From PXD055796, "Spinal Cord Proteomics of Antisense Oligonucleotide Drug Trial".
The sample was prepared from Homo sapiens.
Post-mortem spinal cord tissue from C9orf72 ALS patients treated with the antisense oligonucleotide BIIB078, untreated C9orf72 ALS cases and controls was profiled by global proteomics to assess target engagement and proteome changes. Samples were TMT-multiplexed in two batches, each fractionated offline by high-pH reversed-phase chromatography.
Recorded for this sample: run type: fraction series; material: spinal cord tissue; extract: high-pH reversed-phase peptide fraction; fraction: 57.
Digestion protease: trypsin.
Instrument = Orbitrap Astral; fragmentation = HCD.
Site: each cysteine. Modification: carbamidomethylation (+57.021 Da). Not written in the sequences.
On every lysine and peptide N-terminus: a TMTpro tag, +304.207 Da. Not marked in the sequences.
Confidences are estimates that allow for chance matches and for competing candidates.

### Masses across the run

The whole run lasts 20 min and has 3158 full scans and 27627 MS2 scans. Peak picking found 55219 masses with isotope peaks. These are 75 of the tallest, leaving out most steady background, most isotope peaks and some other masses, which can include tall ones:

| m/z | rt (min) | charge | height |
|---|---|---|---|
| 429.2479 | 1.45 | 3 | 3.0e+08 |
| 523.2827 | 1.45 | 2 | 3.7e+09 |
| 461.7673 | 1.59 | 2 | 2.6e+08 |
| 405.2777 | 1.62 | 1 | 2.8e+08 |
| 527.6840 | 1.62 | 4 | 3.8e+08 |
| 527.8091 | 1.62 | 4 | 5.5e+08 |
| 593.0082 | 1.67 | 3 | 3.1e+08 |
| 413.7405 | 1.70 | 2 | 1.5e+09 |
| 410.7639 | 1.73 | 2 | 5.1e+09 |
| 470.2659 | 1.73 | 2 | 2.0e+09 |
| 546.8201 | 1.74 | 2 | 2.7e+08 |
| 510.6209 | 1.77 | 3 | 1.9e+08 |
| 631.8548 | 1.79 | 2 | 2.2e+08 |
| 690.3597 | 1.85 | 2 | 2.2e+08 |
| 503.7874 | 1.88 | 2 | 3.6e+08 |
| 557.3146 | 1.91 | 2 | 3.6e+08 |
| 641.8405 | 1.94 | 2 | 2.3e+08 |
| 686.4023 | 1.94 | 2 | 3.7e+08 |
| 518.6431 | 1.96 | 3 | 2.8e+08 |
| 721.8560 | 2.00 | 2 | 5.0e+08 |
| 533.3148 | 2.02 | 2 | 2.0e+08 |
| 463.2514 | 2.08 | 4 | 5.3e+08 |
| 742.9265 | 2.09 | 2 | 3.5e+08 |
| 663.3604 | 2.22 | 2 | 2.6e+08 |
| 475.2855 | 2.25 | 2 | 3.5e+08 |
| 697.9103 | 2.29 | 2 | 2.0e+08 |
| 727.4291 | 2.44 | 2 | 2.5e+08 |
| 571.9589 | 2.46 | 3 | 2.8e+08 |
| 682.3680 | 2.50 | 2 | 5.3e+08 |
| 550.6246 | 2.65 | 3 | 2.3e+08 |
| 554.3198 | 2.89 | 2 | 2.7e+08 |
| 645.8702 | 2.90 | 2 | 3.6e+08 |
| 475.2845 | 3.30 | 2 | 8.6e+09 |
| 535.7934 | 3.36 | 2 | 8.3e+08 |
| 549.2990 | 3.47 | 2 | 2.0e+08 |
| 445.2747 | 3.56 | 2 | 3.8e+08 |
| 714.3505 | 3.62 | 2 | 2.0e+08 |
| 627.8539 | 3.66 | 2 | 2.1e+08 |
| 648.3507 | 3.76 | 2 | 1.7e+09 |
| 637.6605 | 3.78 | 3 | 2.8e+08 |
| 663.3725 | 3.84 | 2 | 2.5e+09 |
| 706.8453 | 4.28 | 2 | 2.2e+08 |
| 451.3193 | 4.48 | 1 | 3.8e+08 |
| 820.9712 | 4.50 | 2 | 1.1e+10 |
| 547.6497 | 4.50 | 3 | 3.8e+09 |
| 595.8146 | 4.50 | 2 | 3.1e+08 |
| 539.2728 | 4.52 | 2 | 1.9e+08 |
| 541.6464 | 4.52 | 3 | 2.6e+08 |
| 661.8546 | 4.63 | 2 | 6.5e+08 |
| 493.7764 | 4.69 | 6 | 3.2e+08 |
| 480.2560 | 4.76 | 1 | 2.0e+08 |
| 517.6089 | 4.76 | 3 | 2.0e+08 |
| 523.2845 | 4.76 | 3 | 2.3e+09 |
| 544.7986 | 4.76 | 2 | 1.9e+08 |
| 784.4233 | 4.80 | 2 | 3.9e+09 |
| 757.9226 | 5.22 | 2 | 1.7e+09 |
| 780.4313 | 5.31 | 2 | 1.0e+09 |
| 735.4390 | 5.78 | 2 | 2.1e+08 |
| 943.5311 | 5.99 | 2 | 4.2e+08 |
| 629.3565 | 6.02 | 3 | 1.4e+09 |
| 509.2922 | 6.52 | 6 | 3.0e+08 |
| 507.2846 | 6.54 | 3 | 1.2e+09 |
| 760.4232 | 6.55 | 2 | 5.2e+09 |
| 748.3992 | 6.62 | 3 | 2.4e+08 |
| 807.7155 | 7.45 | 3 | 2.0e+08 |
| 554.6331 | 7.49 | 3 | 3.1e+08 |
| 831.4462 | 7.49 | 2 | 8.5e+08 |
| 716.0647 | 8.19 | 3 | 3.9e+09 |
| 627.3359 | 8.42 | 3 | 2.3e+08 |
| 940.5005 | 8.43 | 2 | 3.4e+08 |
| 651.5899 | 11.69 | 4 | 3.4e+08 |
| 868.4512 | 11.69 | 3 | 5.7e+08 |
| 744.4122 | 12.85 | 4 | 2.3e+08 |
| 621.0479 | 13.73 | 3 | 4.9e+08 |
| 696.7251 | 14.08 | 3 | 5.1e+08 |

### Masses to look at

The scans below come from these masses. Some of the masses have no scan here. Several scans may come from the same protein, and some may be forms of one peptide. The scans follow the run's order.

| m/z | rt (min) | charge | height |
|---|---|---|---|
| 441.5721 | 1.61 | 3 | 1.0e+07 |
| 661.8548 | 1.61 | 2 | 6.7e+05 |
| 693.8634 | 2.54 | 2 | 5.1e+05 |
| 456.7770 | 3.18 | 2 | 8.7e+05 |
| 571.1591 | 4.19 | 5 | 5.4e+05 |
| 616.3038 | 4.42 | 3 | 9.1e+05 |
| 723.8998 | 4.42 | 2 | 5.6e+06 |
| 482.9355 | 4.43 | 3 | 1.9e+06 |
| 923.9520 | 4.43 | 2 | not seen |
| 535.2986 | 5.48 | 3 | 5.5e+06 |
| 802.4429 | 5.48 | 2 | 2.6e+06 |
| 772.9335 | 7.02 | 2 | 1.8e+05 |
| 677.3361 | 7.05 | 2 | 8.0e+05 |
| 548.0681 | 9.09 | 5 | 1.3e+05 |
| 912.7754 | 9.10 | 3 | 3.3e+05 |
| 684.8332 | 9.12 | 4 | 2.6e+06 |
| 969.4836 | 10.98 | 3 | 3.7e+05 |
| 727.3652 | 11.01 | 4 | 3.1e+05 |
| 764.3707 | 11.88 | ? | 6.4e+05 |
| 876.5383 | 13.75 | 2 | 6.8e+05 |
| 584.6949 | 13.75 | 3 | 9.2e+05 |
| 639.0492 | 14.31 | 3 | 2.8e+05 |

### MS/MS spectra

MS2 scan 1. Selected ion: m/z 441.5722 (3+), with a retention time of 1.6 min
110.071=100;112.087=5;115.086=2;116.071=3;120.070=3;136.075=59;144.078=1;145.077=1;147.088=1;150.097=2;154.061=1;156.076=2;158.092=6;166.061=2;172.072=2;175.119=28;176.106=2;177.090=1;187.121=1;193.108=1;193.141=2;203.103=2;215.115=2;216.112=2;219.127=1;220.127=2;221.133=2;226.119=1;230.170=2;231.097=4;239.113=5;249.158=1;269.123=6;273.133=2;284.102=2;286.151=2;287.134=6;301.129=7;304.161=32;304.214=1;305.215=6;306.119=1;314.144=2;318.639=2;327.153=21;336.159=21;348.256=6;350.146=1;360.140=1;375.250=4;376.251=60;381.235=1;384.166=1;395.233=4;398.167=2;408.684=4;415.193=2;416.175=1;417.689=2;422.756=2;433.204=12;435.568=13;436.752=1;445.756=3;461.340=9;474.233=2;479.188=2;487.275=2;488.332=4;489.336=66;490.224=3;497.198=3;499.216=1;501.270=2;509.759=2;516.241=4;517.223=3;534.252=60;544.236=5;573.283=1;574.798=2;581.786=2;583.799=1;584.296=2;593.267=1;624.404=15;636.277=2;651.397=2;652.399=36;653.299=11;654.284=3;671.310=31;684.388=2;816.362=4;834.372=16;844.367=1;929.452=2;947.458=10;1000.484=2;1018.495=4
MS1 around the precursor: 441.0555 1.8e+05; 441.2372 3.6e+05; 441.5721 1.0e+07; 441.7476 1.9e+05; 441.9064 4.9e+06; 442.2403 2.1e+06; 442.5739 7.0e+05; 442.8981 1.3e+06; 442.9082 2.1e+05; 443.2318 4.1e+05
Putative IDs:
#1 ALYHTEER (prob. 99%)
Source protein: Inorganic pyrophosphatase 2, mitochondrial (PPA2, Q9H2U2)
Labelled peaks: y1 at 175.119; y2 at 304.161; y3 at 433.204; y4 at 534.252; y5 at 671.310; y5(2+) at 336.159; y6 at 834.372; y6(2+) at 417.689; y7 at 947.458; y7(2+) at 474.233; b1 at 376.251; b2 at 489.336; b3 at 652.399; b4(2+) at 395.233; b5(2+) at 445.756; b7(2+) at 574.798; y1-NH3 at 158.092; y2-H2O at 286.151; y2-NH3 at 287.134; y3-H2O at 415.193; y3-NH3 at 416.175; y4-H2O at 516.241; y4-NH3 at 517.223; y5-H2O at 653.299; y5-NH3 at 654.284; y5-H2O(2+) at 327.153; y6-H2O at 816.362; y6-H2O(2+) at 408.684; y7-H2O at 929.452; b5-H2O(2+) at 436.752; b6-H2O(2+) at 501.270; a1 at 348.256; a2 at 461.340; a3 at 624.404; parent-H2O(3+) at 435.568; internal-TE-CO at 203.103; internal-TE at 231.097; internal-HT at 239.113; internal-YH-CO at 273.133; internal-YH at 301.129; internal-TEE at 360.140; internal-HTEE at 497.198; H immonium at 110.071; R-NH3 immonium at 112.087; Y immonium at 136.075; cleaved tag at 305.215

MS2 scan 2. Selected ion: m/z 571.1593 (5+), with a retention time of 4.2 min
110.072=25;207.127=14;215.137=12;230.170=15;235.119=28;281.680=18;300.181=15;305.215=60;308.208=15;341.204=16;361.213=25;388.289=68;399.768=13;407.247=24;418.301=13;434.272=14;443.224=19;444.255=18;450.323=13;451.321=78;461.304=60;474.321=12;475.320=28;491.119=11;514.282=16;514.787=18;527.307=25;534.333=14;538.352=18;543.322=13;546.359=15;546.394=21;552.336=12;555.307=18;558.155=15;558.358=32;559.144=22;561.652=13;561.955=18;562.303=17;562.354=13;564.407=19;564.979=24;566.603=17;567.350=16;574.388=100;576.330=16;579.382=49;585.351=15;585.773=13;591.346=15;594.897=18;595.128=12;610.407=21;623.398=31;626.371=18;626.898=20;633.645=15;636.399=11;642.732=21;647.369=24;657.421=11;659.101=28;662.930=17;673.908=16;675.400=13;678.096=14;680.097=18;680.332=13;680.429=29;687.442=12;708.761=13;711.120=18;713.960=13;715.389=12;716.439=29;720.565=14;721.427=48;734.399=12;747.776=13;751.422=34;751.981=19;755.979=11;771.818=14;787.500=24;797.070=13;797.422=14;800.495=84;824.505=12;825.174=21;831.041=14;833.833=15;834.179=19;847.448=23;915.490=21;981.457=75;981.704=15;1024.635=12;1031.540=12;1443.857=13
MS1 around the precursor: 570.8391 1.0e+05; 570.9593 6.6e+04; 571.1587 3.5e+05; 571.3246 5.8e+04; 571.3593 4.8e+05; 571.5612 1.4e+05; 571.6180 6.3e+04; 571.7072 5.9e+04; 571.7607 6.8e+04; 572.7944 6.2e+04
Putative IDs:
#1 GLVM(+15.99)VKPGSIKPHQK (prob. 99%)
Source protein: Elongation factor Tu, mitochondrial (TUFM, P49411)
Labelled peaks: y1 at 451.321; y2 at 579.382; y3 at 716.439; y4(2+) at 407.247; y5(2+) at 623.398; y8(2+) at 751.981; y9(2+) at 800.495; y10(3+) at 678.096; y11(3+) at 711.120; b2 at 475.320; b3 at 574.388; b4 at 721.427; b6(2+) at 626.898; b11(3+) at 680.429; y2-NH3 at 562.354; y2-NH3(2+) at 281.680; b4-CH4SO at 657.421; a3 at 546.394; parent-CH4SO(5+) at 558.358; internal-PGSIK at 787.500; H immonium at 110.072; cleaved tag at 305.215

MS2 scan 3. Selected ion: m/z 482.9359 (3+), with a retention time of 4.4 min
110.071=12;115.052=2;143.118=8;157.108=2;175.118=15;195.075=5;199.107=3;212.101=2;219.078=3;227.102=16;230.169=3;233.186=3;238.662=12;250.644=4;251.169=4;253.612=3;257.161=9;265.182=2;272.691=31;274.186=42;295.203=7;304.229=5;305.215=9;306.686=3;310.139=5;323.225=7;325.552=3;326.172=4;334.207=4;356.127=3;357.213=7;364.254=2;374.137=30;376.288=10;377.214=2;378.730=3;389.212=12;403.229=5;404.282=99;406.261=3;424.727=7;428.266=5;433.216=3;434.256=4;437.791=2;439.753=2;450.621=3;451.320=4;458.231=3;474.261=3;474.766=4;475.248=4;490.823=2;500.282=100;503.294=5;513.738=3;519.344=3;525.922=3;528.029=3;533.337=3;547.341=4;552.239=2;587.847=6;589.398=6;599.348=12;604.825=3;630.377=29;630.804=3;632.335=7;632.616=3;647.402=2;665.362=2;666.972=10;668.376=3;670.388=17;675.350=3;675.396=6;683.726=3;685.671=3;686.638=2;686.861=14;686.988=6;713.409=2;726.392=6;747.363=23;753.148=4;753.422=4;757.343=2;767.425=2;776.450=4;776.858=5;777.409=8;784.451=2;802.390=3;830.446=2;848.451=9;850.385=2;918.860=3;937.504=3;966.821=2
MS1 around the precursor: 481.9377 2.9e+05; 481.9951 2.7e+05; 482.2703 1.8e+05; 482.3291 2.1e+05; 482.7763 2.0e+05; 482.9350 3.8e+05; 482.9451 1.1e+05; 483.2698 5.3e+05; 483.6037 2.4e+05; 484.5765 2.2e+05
Putative IDs:
#1 VPEM(+15.99)AVPEVR (prob. 99%)
Source protein: Periaxin (PRX, Q9BXM0)
Labelled peaks: y1 at 175.118; y2 at 274.186; y3 at 403.229; y4 at 500.282; y4(2+) at 250.644; y5 at 599.348; y6 at 670.388; b1 at 404.282; b3 at 630.377; b4 at 777.409; b5 at 848.451; y1-H2O at 157.108; y2-NH3 at 257.161; y7-CH4SO at 753.422; b4-CH4SO at 713.409; b5-CH4SO at 784.451; b5-H2O at 830.446; a1 at 376.288; internal-PE-CO at 199.107; internal-M(+15.99)A at 219.078; internal-PE at 227.102; internal-VPE at 326.172; internal-PEM(+15.99)-H2O at 356.127; internal-PEM(+15.99) at 374.137; cleaved tag at 305.215

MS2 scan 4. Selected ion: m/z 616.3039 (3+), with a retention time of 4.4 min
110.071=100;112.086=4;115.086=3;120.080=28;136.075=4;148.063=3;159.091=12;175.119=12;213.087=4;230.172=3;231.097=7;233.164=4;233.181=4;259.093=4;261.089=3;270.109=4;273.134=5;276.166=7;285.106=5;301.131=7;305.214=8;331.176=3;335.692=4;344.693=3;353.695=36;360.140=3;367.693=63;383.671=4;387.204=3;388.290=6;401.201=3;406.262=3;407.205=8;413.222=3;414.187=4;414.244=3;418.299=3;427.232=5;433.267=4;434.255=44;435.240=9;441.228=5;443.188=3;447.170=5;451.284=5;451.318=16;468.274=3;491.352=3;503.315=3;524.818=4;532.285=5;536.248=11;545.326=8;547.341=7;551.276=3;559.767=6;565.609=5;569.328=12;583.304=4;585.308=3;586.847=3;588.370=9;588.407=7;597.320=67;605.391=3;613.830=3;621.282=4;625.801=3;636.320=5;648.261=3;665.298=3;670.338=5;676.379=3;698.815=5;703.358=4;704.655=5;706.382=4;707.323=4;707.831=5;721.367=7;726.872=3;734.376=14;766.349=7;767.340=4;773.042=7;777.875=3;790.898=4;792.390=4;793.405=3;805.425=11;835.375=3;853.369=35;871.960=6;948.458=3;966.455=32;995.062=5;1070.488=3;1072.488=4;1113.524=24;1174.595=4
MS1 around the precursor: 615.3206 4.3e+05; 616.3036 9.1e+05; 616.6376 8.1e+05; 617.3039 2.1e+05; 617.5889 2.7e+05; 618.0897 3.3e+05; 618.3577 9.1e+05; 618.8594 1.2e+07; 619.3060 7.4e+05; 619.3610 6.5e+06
Putative IDs:
#1 EYHFISTEEMTR (prob. 99%)
Source protein: 55 kDa erythrocyte membrane protein (MPP1, Q00013)
Labelled peaks: y1 at 175.119; y2 at 276.166; y3 at 407.205; y4 at 536.248; y5 at 665.298; y6 at 766.349; y6(2+) at 383.671; y7 at 853.369; y8 at 966.455; y9 at 1113.524; y10(2+) at 625.801; y11(2+) at 707.323; b1 at 434.255; b2 at 597.320; b3 at 734.376; b3(2+) at 367.693; b4(2+) at 441.228; y5-NH3 at 648.261; y8-H2O at 948.458; y11-NH3(2+) at 698.815; b6-H2O(2+) at 532.285; a1 at 406.262; a2 at 569.328; a3 at 706.382; internal-TE-H2O at 213.087; internal-TE at 231.097; internal-EE at 259.093; internal-EM at 261.089; internal-YH-CO at 273.134; internal-YH at 301.131; internal-TEE at 360.140; internal-STEE at 447.170; H immonium at 110.071; R-NH3 immonium at 112.086; F immonium at 120.080; Y immonium at 136.075; cleaved tag at 305.214

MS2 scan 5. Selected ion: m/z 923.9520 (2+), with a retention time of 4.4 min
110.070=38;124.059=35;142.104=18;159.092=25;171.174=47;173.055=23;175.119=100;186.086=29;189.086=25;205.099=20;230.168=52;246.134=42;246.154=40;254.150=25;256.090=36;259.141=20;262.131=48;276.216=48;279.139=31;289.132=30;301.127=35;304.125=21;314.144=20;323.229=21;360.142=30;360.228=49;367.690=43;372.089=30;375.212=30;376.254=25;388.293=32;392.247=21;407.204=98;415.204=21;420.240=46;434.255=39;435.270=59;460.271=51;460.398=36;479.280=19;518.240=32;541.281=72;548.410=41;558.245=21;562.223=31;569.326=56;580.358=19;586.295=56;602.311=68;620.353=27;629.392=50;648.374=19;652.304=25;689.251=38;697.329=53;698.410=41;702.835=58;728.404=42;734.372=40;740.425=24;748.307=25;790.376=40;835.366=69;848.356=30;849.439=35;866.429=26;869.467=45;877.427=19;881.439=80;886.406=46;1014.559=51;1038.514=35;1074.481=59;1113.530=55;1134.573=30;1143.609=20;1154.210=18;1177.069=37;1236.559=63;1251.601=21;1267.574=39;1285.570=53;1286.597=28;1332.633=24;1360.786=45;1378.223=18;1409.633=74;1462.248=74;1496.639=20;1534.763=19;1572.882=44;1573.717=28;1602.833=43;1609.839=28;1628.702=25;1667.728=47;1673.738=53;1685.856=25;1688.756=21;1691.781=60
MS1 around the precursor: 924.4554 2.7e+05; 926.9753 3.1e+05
Same neutral mass as scan 4, in a different charge state and at about the same time. Recurring here: that scan's b1, b3, y1, y3 and y9.
Putative IDs:
#1 EYHFISTEEMTR (prob. 95%)
Source protein: 55 kDa erythrocyte membrane protein (MPP1, Q00013)
Labelled peaks: y1 at 175.119; y3 at 407.204; y9 at 1113.530; b1 at 434.255; b3 at 734.372; b4 at 881.439; b6(2+) at 541.281; y2-NH3 at 259.141; y4-H2O at 518.240; y7-H2O at 835.366; a2 at 569.326; H immonium at 110.070

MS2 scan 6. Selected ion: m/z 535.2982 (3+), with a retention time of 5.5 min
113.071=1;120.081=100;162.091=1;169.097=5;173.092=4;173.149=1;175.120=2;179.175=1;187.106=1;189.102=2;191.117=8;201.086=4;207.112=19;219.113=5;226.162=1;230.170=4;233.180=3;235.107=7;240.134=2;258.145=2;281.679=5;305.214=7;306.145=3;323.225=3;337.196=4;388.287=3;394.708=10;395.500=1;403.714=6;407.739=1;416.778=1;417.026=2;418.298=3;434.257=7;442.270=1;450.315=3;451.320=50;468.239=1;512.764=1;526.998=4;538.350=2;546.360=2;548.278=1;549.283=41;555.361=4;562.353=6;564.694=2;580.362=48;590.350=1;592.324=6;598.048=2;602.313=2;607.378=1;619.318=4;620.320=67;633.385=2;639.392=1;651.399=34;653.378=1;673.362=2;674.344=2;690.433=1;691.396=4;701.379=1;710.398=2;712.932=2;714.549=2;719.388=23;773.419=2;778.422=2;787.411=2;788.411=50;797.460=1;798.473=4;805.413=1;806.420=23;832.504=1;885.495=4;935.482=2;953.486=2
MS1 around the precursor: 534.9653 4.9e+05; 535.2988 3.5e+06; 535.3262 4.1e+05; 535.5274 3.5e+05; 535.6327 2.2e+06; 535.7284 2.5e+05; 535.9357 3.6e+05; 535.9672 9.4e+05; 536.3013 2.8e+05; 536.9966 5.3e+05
Putative IDs:
#1 EDAVSFAEK (prob. 99%)
Source protein: NADH dehydrogenase [ubiquinone] iron-sulfur protein 4, mitochondrial (NDUFS4, O43181)
Labelled peaks: y1 at 451.320; y1(2+) at 226.162; y2 at 580.362; y3 at 651.399; y4 at 798.473; y5 at 885.495; b1 at 434.257; b2 at 549.283; b3 at 620.320; b4 at 719.388; b5 at 806.420; b6 at 953.486; y2-H2O at 562.353; y2-H2O(2+) at 281.679; y3-H2O at 633.385; b3-H2O at 602.313; b4-H2O at 701.379; b5-H2O at 788.411; b6-H2O at 935.482; a3 at 592.324; a4 at 691.396; a5 at 778.422; internal-VS-H2O at 169.097; internal-AE-CO at 173.092; internal-VS at 187.106; internal-FA-CO at 191.117; internal-AE at 201.086; internal-SF-CO at 207.112; internal-FA at 219.113; internal-SF at 235.107; internal-AVS-H2O at 240.134; internal-AVS at 258.145; internal-SFA at 306.145; F immonium at 120.081; cleaved tag at 305.214

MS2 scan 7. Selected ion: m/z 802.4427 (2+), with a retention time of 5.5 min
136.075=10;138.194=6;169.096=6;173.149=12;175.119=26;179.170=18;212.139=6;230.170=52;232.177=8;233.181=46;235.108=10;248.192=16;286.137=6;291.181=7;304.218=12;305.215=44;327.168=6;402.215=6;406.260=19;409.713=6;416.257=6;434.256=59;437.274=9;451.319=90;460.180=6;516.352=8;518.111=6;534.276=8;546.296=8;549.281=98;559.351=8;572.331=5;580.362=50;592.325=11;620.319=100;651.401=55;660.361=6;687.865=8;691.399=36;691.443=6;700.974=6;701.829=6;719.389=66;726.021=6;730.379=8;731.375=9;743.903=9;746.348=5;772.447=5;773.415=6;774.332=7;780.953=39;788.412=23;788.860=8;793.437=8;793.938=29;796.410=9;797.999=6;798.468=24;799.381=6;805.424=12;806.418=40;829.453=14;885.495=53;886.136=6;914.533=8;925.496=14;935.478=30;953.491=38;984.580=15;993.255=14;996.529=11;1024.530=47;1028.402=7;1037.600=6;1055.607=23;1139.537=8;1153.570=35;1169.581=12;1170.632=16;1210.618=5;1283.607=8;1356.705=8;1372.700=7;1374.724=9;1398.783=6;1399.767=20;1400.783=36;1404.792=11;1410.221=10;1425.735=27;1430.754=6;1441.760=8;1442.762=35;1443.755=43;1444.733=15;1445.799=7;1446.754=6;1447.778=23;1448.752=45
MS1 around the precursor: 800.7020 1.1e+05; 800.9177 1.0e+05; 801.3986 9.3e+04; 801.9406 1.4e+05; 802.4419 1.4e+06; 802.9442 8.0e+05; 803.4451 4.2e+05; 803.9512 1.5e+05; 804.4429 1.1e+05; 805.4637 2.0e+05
The same neutral mass as scan 6, in a different charge state and at about the same time. The peaks in common include that scan's b4, b5, b6, y1, y2, y3, y4 and y5.
Putative IDs:
#1 EDAVSFAEK (prob. 99%)
Source protein: NADH dehydrogenase [ubiquinone] iron-sulfur protein 4, mitochondrial (NDUFS4, O43181)
Labelled peaks: y1 at 451.319; y2 at 580.362; y3 at 651.401; y4 at 798.468; y5 at 885.495; y6 at 984.580; y7 at 1055.607; y8 at 1170.632; b1 at 434.256; b2 at 549.281; b3 at 620.319; b4 at 719.389; b5 at 806.418; b6 at 953.491; b7 at 1024.530; b8 at 1153.570; y7-H2O at 1037.600; b5-H2O at 788.412; b6-H2O at 935.478; a1 at 406.260; a3 at 592.325; a4 at 691.399; a6 at 925.496; a7 at 996.529; parent-H2O(2+) at 793.437; parent-NH3(2+) at 793.938; internal-SF at 235.108; internal-DAV at 286.137; cleaved tag at 305.215

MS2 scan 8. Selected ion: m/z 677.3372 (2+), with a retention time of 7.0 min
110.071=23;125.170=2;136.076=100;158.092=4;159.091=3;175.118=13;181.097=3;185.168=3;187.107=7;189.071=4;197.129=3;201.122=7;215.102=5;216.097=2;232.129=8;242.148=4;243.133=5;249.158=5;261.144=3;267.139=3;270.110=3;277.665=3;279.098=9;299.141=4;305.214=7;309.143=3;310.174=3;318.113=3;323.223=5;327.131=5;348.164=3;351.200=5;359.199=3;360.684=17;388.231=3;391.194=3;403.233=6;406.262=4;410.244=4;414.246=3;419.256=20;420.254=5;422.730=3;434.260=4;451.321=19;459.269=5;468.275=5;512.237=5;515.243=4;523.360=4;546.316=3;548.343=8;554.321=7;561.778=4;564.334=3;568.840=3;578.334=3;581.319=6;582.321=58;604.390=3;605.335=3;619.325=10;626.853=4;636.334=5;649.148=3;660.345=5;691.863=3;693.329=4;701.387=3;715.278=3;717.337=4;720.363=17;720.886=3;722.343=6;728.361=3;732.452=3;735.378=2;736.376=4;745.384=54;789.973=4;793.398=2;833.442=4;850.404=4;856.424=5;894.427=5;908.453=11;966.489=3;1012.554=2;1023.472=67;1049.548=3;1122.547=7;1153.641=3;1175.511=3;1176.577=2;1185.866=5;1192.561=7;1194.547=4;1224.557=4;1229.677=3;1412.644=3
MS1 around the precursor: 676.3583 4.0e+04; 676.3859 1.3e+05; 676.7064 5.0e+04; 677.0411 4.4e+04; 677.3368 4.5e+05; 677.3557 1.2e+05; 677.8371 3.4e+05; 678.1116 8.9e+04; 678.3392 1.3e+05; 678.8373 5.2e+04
Putative IDs:
#1 NYYYDVVN (prob. 95%)
Source protein: Tyrosine-protein kinase SYK (SYK, P43405)
Labelled peaks: y2 at 232.129; b1 at 419.256; b2 at 582.321; b3 at 745.384; b4 at 908.453; b5 at 1023.472; b6 at 1122.547; y2-NH3 at 215.102; b3-NH3 at 728.361; a2 at 554.321; internal-YD at 279.098; Y immonium at 136.076; cleaved tag at 305.214

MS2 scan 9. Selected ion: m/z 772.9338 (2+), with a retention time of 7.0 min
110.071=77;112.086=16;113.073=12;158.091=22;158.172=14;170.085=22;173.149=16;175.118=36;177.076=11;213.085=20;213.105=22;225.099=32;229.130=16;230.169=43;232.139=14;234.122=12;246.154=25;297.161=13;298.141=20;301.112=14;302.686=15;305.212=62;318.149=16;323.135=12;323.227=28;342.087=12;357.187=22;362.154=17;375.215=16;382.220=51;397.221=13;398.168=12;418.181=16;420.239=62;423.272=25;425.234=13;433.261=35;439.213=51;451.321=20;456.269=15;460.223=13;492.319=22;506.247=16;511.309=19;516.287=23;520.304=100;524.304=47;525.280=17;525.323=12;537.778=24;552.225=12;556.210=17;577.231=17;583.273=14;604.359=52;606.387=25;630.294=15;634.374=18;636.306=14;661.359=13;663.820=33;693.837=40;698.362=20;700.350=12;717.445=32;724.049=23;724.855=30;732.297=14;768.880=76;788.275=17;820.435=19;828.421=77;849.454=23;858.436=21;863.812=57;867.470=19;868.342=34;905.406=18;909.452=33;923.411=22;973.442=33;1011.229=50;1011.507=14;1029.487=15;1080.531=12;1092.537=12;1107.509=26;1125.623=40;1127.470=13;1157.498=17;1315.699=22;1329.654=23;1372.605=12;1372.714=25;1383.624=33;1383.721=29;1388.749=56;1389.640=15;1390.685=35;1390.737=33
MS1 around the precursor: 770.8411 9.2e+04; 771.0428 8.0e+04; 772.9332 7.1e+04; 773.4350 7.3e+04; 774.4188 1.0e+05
Putative IDs:
#1 DLALPGAEVEAR (prob. 65%)
Source protein: Periaxin (PRX, Q9BXM0), if the peptide is right
Labelled peaks: y1 at 175.118; y2 at 246.154; y8 at 828.421; y11 at 1125.623; b1 at 420.239; b3 at 604.359; b4 at 717.445; y1-NH3 at 158.091; y2-NH3 at 229.130; y3-H2O at 357.187; R-NH3 immonium at 112.086; cleaved tag at 305.212

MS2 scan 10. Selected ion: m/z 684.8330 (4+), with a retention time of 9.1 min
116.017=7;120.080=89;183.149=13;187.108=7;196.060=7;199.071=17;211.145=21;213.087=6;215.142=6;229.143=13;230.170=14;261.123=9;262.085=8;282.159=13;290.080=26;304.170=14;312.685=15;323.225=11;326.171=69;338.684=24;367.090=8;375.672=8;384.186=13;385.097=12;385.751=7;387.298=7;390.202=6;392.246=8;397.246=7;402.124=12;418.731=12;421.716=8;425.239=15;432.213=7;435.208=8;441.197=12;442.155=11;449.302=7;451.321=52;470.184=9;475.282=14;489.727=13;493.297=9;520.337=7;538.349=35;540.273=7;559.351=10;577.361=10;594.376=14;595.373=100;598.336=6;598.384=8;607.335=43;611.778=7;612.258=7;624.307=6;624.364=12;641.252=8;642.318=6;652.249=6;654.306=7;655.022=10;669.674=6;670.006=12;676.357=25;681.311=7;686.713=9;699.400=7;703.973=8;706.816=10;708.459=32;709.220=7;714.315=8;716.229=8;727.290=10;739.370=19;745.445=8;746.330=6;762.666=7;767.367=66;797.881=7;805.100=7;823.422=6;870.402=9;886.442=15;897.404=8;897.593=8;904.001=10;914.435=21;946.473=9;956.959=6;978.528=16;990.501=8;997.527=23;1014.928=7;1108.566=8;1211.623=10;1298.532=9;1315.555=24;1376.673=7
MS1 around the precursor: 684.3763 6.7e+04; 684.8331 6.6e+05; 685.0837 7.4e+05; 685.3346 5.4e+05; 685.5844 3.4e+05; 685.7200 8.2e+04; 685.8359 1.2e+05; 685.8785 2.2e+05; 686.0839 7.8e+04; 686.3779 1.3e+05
Putative IDs:
#1 STNCFGDNDPIDVCEIGSK (prob. 99%)
Source protein: Inorganic pyrophosphatase 2, mitochondrial (PPA2, Q9H2U2)
Labelled peaks: y1 at 451.321; y2 at 538.349; y3 at 595.373; y4 at 708.459; y6 at 997.527; y8 at 1211.623; b1 at 392.246; b2 at 493.297; b3 at 607.335; b4 at 767.367; b5 at 914.435; b9 at 1315.555; y2-H2O at 520.337; y3-H2O at 577.361; b2-H2O at 475.282; b5-NH3 at 897.404; b9-NH3 at 1298.532; a4 at 739.370; a5 at 886.442; internal-DPI at 326.171; internal-GDND at 402.124; internal-PIDV at 425.239; internal-DPID at 441.197; internal-DNDP at 442.155; internal-PIDVCE at 714.315; F immonium at 120.080

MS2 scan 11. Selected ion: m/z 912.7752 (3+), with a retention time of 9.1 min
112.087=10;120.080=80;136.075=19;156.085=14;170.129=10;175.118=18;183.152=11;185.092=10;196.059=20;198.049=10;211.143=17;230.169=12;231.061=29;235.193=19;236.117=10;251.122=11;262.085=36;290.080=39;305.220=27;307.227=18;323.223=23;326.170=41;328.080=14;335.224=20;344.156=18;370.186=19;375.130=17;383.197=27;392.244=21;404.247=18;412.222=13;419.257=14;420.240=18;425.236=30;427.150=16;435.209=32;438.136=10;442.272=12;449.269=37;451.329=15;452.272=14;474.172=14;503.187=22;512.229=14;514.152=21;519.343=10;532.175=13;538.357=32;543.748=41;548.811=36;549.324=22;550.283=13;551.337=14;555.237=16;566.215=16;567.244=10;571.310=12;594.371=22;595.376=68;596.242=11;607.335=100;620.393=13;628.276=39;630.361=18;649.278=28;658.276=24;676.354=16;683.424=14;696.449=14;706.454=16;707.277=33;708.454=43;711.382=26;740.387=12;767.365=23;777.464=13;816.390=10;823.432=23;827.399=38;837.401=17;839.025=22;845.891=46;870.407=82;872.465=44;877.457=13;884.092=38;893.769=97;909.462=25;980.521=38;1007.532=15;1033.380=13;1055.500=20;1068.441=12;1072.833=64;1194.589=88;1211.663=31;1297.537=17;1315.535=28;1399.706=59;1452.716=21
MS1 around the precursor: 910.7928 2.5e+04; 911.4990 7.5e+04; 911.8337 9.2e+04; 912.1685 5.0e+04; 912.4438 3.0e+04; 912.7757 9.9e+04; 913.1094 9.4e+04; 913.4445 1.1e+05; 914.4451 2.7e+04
Same neutral mass as scan 10, at another charge and at about the same time. Recurring here: that scan's b1, b3, b4, b9, y1, y2, y3 and y4.
Putative IDs:
#1 STNCFGDNDPIDVCEIGSK (prob. 99%)
Source protein: Inorganic pyrophosphatase 2, mitochondrial (PPA2, Q9H2U2)
Labelled peaks: y1 at 451.329; y2 at 538.357; y3 at 595.376; y4 at 708.454; y5(2+) at 419.257; y7(2+) at 548.811; y10(2+) at 711.382; b1 at 392.244; b3 at 607.335; b4 at 767.365; b9 at 1315.535; y6-NH3 at 980.521; y8-NH3 at 1194.589; b9-H2O at 1297.537; internal-DPI at 326.170; internal-DVC at 375.130; internal-PIDV at 425.236; F immonium at 120.080

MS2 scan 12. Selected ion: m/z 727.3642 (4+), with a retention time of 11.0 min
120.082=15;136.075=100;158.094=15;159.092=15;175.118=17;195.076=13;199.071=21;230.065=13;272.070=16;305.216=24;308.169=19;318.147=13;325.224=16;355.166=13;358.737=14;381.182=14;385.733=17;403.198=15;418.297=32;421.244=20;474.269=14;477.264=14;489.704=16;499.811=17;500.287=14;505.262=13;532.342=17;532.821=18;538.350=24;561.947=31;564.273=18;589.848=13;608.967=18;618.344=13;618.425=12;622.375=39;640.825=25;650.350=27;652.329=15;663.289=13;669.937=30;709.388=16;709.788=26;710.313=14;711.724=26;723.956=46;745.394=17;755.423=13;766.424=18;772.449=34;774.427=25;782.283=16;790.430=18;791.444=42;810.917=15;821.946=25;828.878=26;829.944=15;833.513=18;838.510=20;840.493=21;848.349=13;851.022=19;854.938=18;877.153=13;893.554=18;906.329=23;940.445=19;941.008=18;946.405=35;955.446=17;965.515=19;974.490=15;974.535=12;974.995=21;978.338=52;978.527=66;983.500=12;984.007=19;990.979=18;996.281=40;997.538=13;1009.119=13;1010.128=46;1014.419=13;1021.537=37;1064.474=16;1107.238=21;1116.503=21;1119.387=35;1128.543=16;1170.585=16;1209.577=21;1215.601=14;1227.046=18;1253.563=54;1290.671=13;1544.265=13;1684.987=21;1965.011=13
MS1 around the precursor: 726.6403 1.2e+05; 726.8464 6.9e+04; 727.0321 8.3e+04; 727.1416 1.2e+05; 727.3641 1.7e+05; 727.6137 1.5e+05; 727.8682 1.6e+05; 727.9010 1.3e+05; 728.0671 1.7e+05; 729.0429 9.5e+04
Putative IDs:
#1 GDVVDPYVYVEIHGIPADCAEQR (prob. 90%)
Source protein: Inactive phospholipase C-like protein 2 (PLCL2, Q9UPR0)
Labelled peaks: y1 at 175.118; y5 at 663.289; y8 at 946.405; y10 at 1116.503; y11 at 1253.563; y21(2+) at 1215.601; b2 at 477.264; b5 at 790.430; y1-NH3 at 158.094; Y immonium at 136.075; cleaved tag at 305.216

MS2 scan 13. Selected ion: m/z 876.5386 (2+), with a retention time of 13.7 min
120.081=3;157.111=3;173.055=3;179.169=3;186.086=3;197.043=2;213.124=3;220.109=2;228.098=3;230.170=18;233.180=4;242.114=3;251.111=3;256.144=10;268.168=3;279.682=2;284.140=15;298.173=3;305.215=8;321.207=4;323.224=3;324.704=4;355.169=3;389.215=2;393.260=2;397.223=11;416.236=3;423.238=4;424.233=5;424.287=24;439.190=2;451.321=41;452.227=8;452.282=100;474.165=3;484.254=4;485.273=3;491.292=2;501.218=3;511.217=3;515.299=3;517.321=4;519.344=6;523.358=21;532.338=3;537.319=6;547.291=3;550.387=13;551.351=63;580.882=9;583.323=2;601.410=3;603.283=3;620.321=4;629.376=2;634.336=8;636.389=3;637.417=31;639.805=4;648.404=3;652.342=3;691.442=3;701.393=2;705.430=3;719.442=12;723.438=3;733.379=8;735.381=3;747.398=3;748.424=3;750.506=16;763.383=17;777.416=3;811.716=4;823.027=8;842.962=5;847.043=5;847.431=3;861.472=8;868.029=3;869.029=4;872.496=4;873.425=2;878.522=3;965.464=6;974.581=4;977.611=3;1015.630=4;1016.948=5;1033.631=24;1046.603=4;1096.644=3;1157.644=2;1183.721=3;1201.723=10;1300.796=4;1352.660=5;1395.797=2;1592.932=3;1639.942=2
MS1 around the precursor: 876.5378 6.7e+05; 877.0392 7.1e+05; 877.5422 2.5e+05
Putative IDs:
#1 FVPAPWLSVK (prob. 99%)
Source protein: AP-2 complex subunit alpha-1 (AP2A1, O95782) (or a close relative)
Labelled peaks: y1 at 451.321; y2 at 550.387; y3 at 637.417; y4 at 750.506; y6 at 1033.631; y6(2+) at 517.321; y8 at 1201.723; y9 at 1300.796; b1 at 452.282; b2 at 551.351; b3 at 648.404; b4 at 719.442; y6-H2O at 1015.630; y8-H2O at 1183.721; a1 at 424.287; a2 at 523.358; a4 at 691.442; parent-NH3(2+) at 868.029; internal-PW-CO at 256.144; internal-PW at 284.140; internal-PWL at 397.223; internal-PAPW at 452.227; internal-PWLS at 484.254; internal-PWLSV at 583.323; internal-PAPWLS at 652.342; F immonium at 120.081; cleaved tag at 305.215

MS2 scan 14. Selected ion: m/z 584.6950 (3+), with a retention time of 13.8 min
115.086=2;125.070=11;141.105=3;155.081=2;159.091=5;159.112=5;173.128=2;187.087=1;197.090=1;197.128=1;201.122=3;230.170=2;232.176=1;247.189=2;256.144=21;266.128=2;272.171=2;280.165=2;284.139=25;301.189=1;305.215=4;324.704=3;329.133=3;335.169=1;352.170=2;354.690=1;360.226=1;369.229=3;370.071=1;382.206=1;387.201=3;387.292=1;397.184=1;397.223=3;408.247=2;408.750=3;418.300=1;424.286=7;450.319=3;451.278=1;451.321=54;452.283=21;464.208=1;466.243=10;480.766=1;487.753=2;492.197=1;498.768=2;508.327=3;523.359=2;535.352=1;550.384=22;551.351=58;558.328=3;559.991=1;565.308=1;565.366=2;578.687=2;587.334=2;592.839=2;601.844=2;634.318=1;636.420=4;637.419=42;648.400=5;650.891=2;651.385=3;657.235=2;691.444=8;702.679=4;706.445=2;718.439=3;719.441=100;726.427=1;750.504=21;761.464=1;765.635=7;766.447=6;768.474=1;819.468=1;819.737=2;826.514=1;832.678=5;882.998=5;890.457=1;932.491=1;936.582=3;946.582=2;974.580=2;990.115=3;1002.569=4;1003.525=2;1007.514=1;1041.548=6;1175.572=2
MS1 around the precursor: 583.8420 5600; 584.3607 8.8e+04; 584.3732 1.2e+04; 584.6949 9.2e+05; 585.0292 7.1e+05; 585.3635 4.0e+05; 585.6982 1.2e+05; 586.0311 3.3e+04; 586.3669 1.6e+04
The same neutral mass as scan 13, at another charge and at about the same time. Recurring here: that scan's b1, b2, b3, b4, y1, y2, y3 and y4.
Putative IDs:
#1 FVPAPWLSVK (prob. 99%)
Source protein: AP-2 complex subunit alpha-1 (AP2A1, O95782) (or a close relative)
Labelled peaks: y1 at 451.321; y2 at 550.384; y3 at 637.419; y4 at 750.504; y5 at 936.582; b1 at 452.283; b2 at 551.351; b3 at 648.400; b4 at 719.441; b6 at 1002.569; a1 at 424.286; a2 at 523.359; a4 at 691.444; a6 at 974.580; parent-H2O(3+) at 578.687; internal-LS-CO at 173.128; internal-VP at 197.128; internal-LS at 201.122; internal-PW-CO at 256.144; internal-PW at 284.139; internal-WLS at 387.201; internal-PWL at 397.223; internal-PAPWL at 565.308; W immonium at 159.091; cleaved tag at 305.215

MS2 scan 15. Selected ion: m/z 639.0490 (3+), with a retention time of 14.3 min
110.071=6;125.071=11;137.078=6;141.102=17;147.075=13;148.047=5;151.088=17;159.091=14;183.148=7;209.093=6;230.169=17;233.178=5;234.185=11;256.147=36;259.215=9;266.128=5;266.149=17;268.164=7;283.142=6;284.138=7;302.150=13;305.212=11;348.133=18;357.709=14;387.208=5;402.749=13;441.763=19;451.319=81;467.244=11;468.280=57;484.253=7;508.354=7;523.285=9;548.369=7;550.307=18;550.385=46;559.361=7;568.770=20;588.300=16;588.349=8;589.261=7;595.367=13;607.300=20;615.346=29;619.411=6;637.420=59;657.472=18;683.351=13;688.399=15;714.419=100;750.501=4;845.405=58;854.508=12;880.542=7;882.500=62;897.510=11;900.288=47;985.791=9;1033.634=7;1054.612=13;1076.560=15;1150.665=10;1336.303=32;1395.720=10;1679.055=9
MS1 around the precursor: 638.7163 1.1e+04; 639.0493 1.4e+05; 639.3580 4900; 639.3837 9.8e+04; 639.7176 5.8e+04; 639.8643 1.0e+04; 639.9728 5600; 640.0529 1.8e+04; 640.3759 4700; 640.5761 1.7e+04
Relative to scan 14, the neutral mass is about 163.06 Da heavier. The peaks in common include that scan's y1, y2, y3 and y4. Shifted by that mass: that scan's b1 to 615.346 (b2 here), b2 to 714.419 (b3 here), b4 to 882.500 (b5 here).
Putative IDs:
#1 YFVPAPWLSVK (prob. 99%)
Source protein: AP-2 complex subunit alpha-1 (AP2A1, O95782) (or a close relative)
Labelled peaks: y1 at 451.319; y2 at 550.385; y3 at 637.420; y4 at 750.501; y6 at 1033.634; b1 at 468.280; b2 at 615.346; b3 at 714.419; b5 at 882.500; y3-H2O at 619.411; a5 at 854.508; internal-PAP at 266.149; internal-VPA at 268.164; internal-PWLS at 484.253; W immonium at 159.091; cleaved tag at 305.212

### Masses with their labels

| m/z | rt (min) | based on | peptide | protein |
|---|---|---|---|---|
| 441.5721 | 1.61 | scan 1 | ALYHTEER | PPA2 |
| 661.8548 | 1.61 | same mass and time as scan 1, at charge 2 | ALYHTEER | PPA2 |
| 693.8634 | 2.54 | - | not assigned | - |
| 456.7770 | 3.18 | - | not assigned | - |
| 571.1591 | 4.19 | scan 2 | GLVM(+15.99)VKPGSIKPHQK | TUFM |
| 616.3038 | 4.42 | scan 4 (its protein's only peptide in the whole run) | EYHFISTEEMTR | MPP1 (rests on one peptide) |
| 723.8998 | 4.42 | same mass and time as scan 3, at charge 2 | VPEM(+15.99)AVPEVR | PRX |
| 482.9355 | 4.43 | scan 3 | VPEM(+15.99)AVPEVR | PRX |
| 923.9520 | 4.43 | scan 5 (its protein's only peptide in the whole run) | EYHFISTEEMTR | MPP1 (rests on one peptide) |
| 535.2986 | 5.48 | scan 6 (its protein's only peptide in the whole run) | EDAVSFAEK | NDUFS4 (rests on one peptide) |
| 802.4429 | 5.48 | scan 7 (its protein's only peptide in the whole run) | EDAVSFAEK | NDUFS4 (rests on one peptide) |
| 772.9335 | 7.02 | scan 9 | DLALPGAEVEAR (uncertain) | PRX, if the peptide is right |
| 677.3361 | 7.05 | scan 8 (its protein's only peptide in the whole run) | NYYYDVVN | SYK (rests on one peptide) |
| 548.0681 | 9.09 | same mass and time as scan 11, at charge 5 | STNCFGDNDPIDVCEIGSK | PPA2 |
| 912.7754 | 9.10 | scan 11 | STNCFGDNDPIDVCEIGSK | PPA2 |
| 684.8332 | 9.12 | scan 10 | STNCFGDNDPIDVCEIGSK | PPA2 |
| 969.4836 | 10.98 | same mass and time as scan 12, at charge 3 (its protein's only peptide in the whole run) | GDVVDPYVYVEIHGIPADCAEQR | PLCL2 (rests on one peptide) |
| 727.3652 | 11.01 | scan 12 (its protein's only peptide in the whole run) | GDVVDPYVYVEIHGIPADCAEQR | PLCL2 (rests on one peptide) |
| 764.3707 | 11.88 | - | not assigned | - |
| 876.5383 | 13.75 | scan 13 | FVPAPWLSVK | AP2A1 (or a close relative) |
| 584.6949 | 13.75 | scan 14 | FVPAPWLSVK | AP2A1 (or a close relative) |
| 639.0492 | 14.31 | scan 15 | YFVPAPWLSVK | AP2A1 (or a close relative) |

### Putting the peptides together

- Scans 1, 10 and 11: 2 peptides of Inorganic pyrophosphatase 2, mitochondrial (PPA2, Q9H2U2). These scans cover residues 33-40 and 158-176 of its 334 residues.
- Scans 13, 14 and 15: 2 peptides of AP-2 complex subunit alpha-1 (AP2A1, O95782). These scans cover residues 250-260 of its 977 residues. Each could also come from a close relative.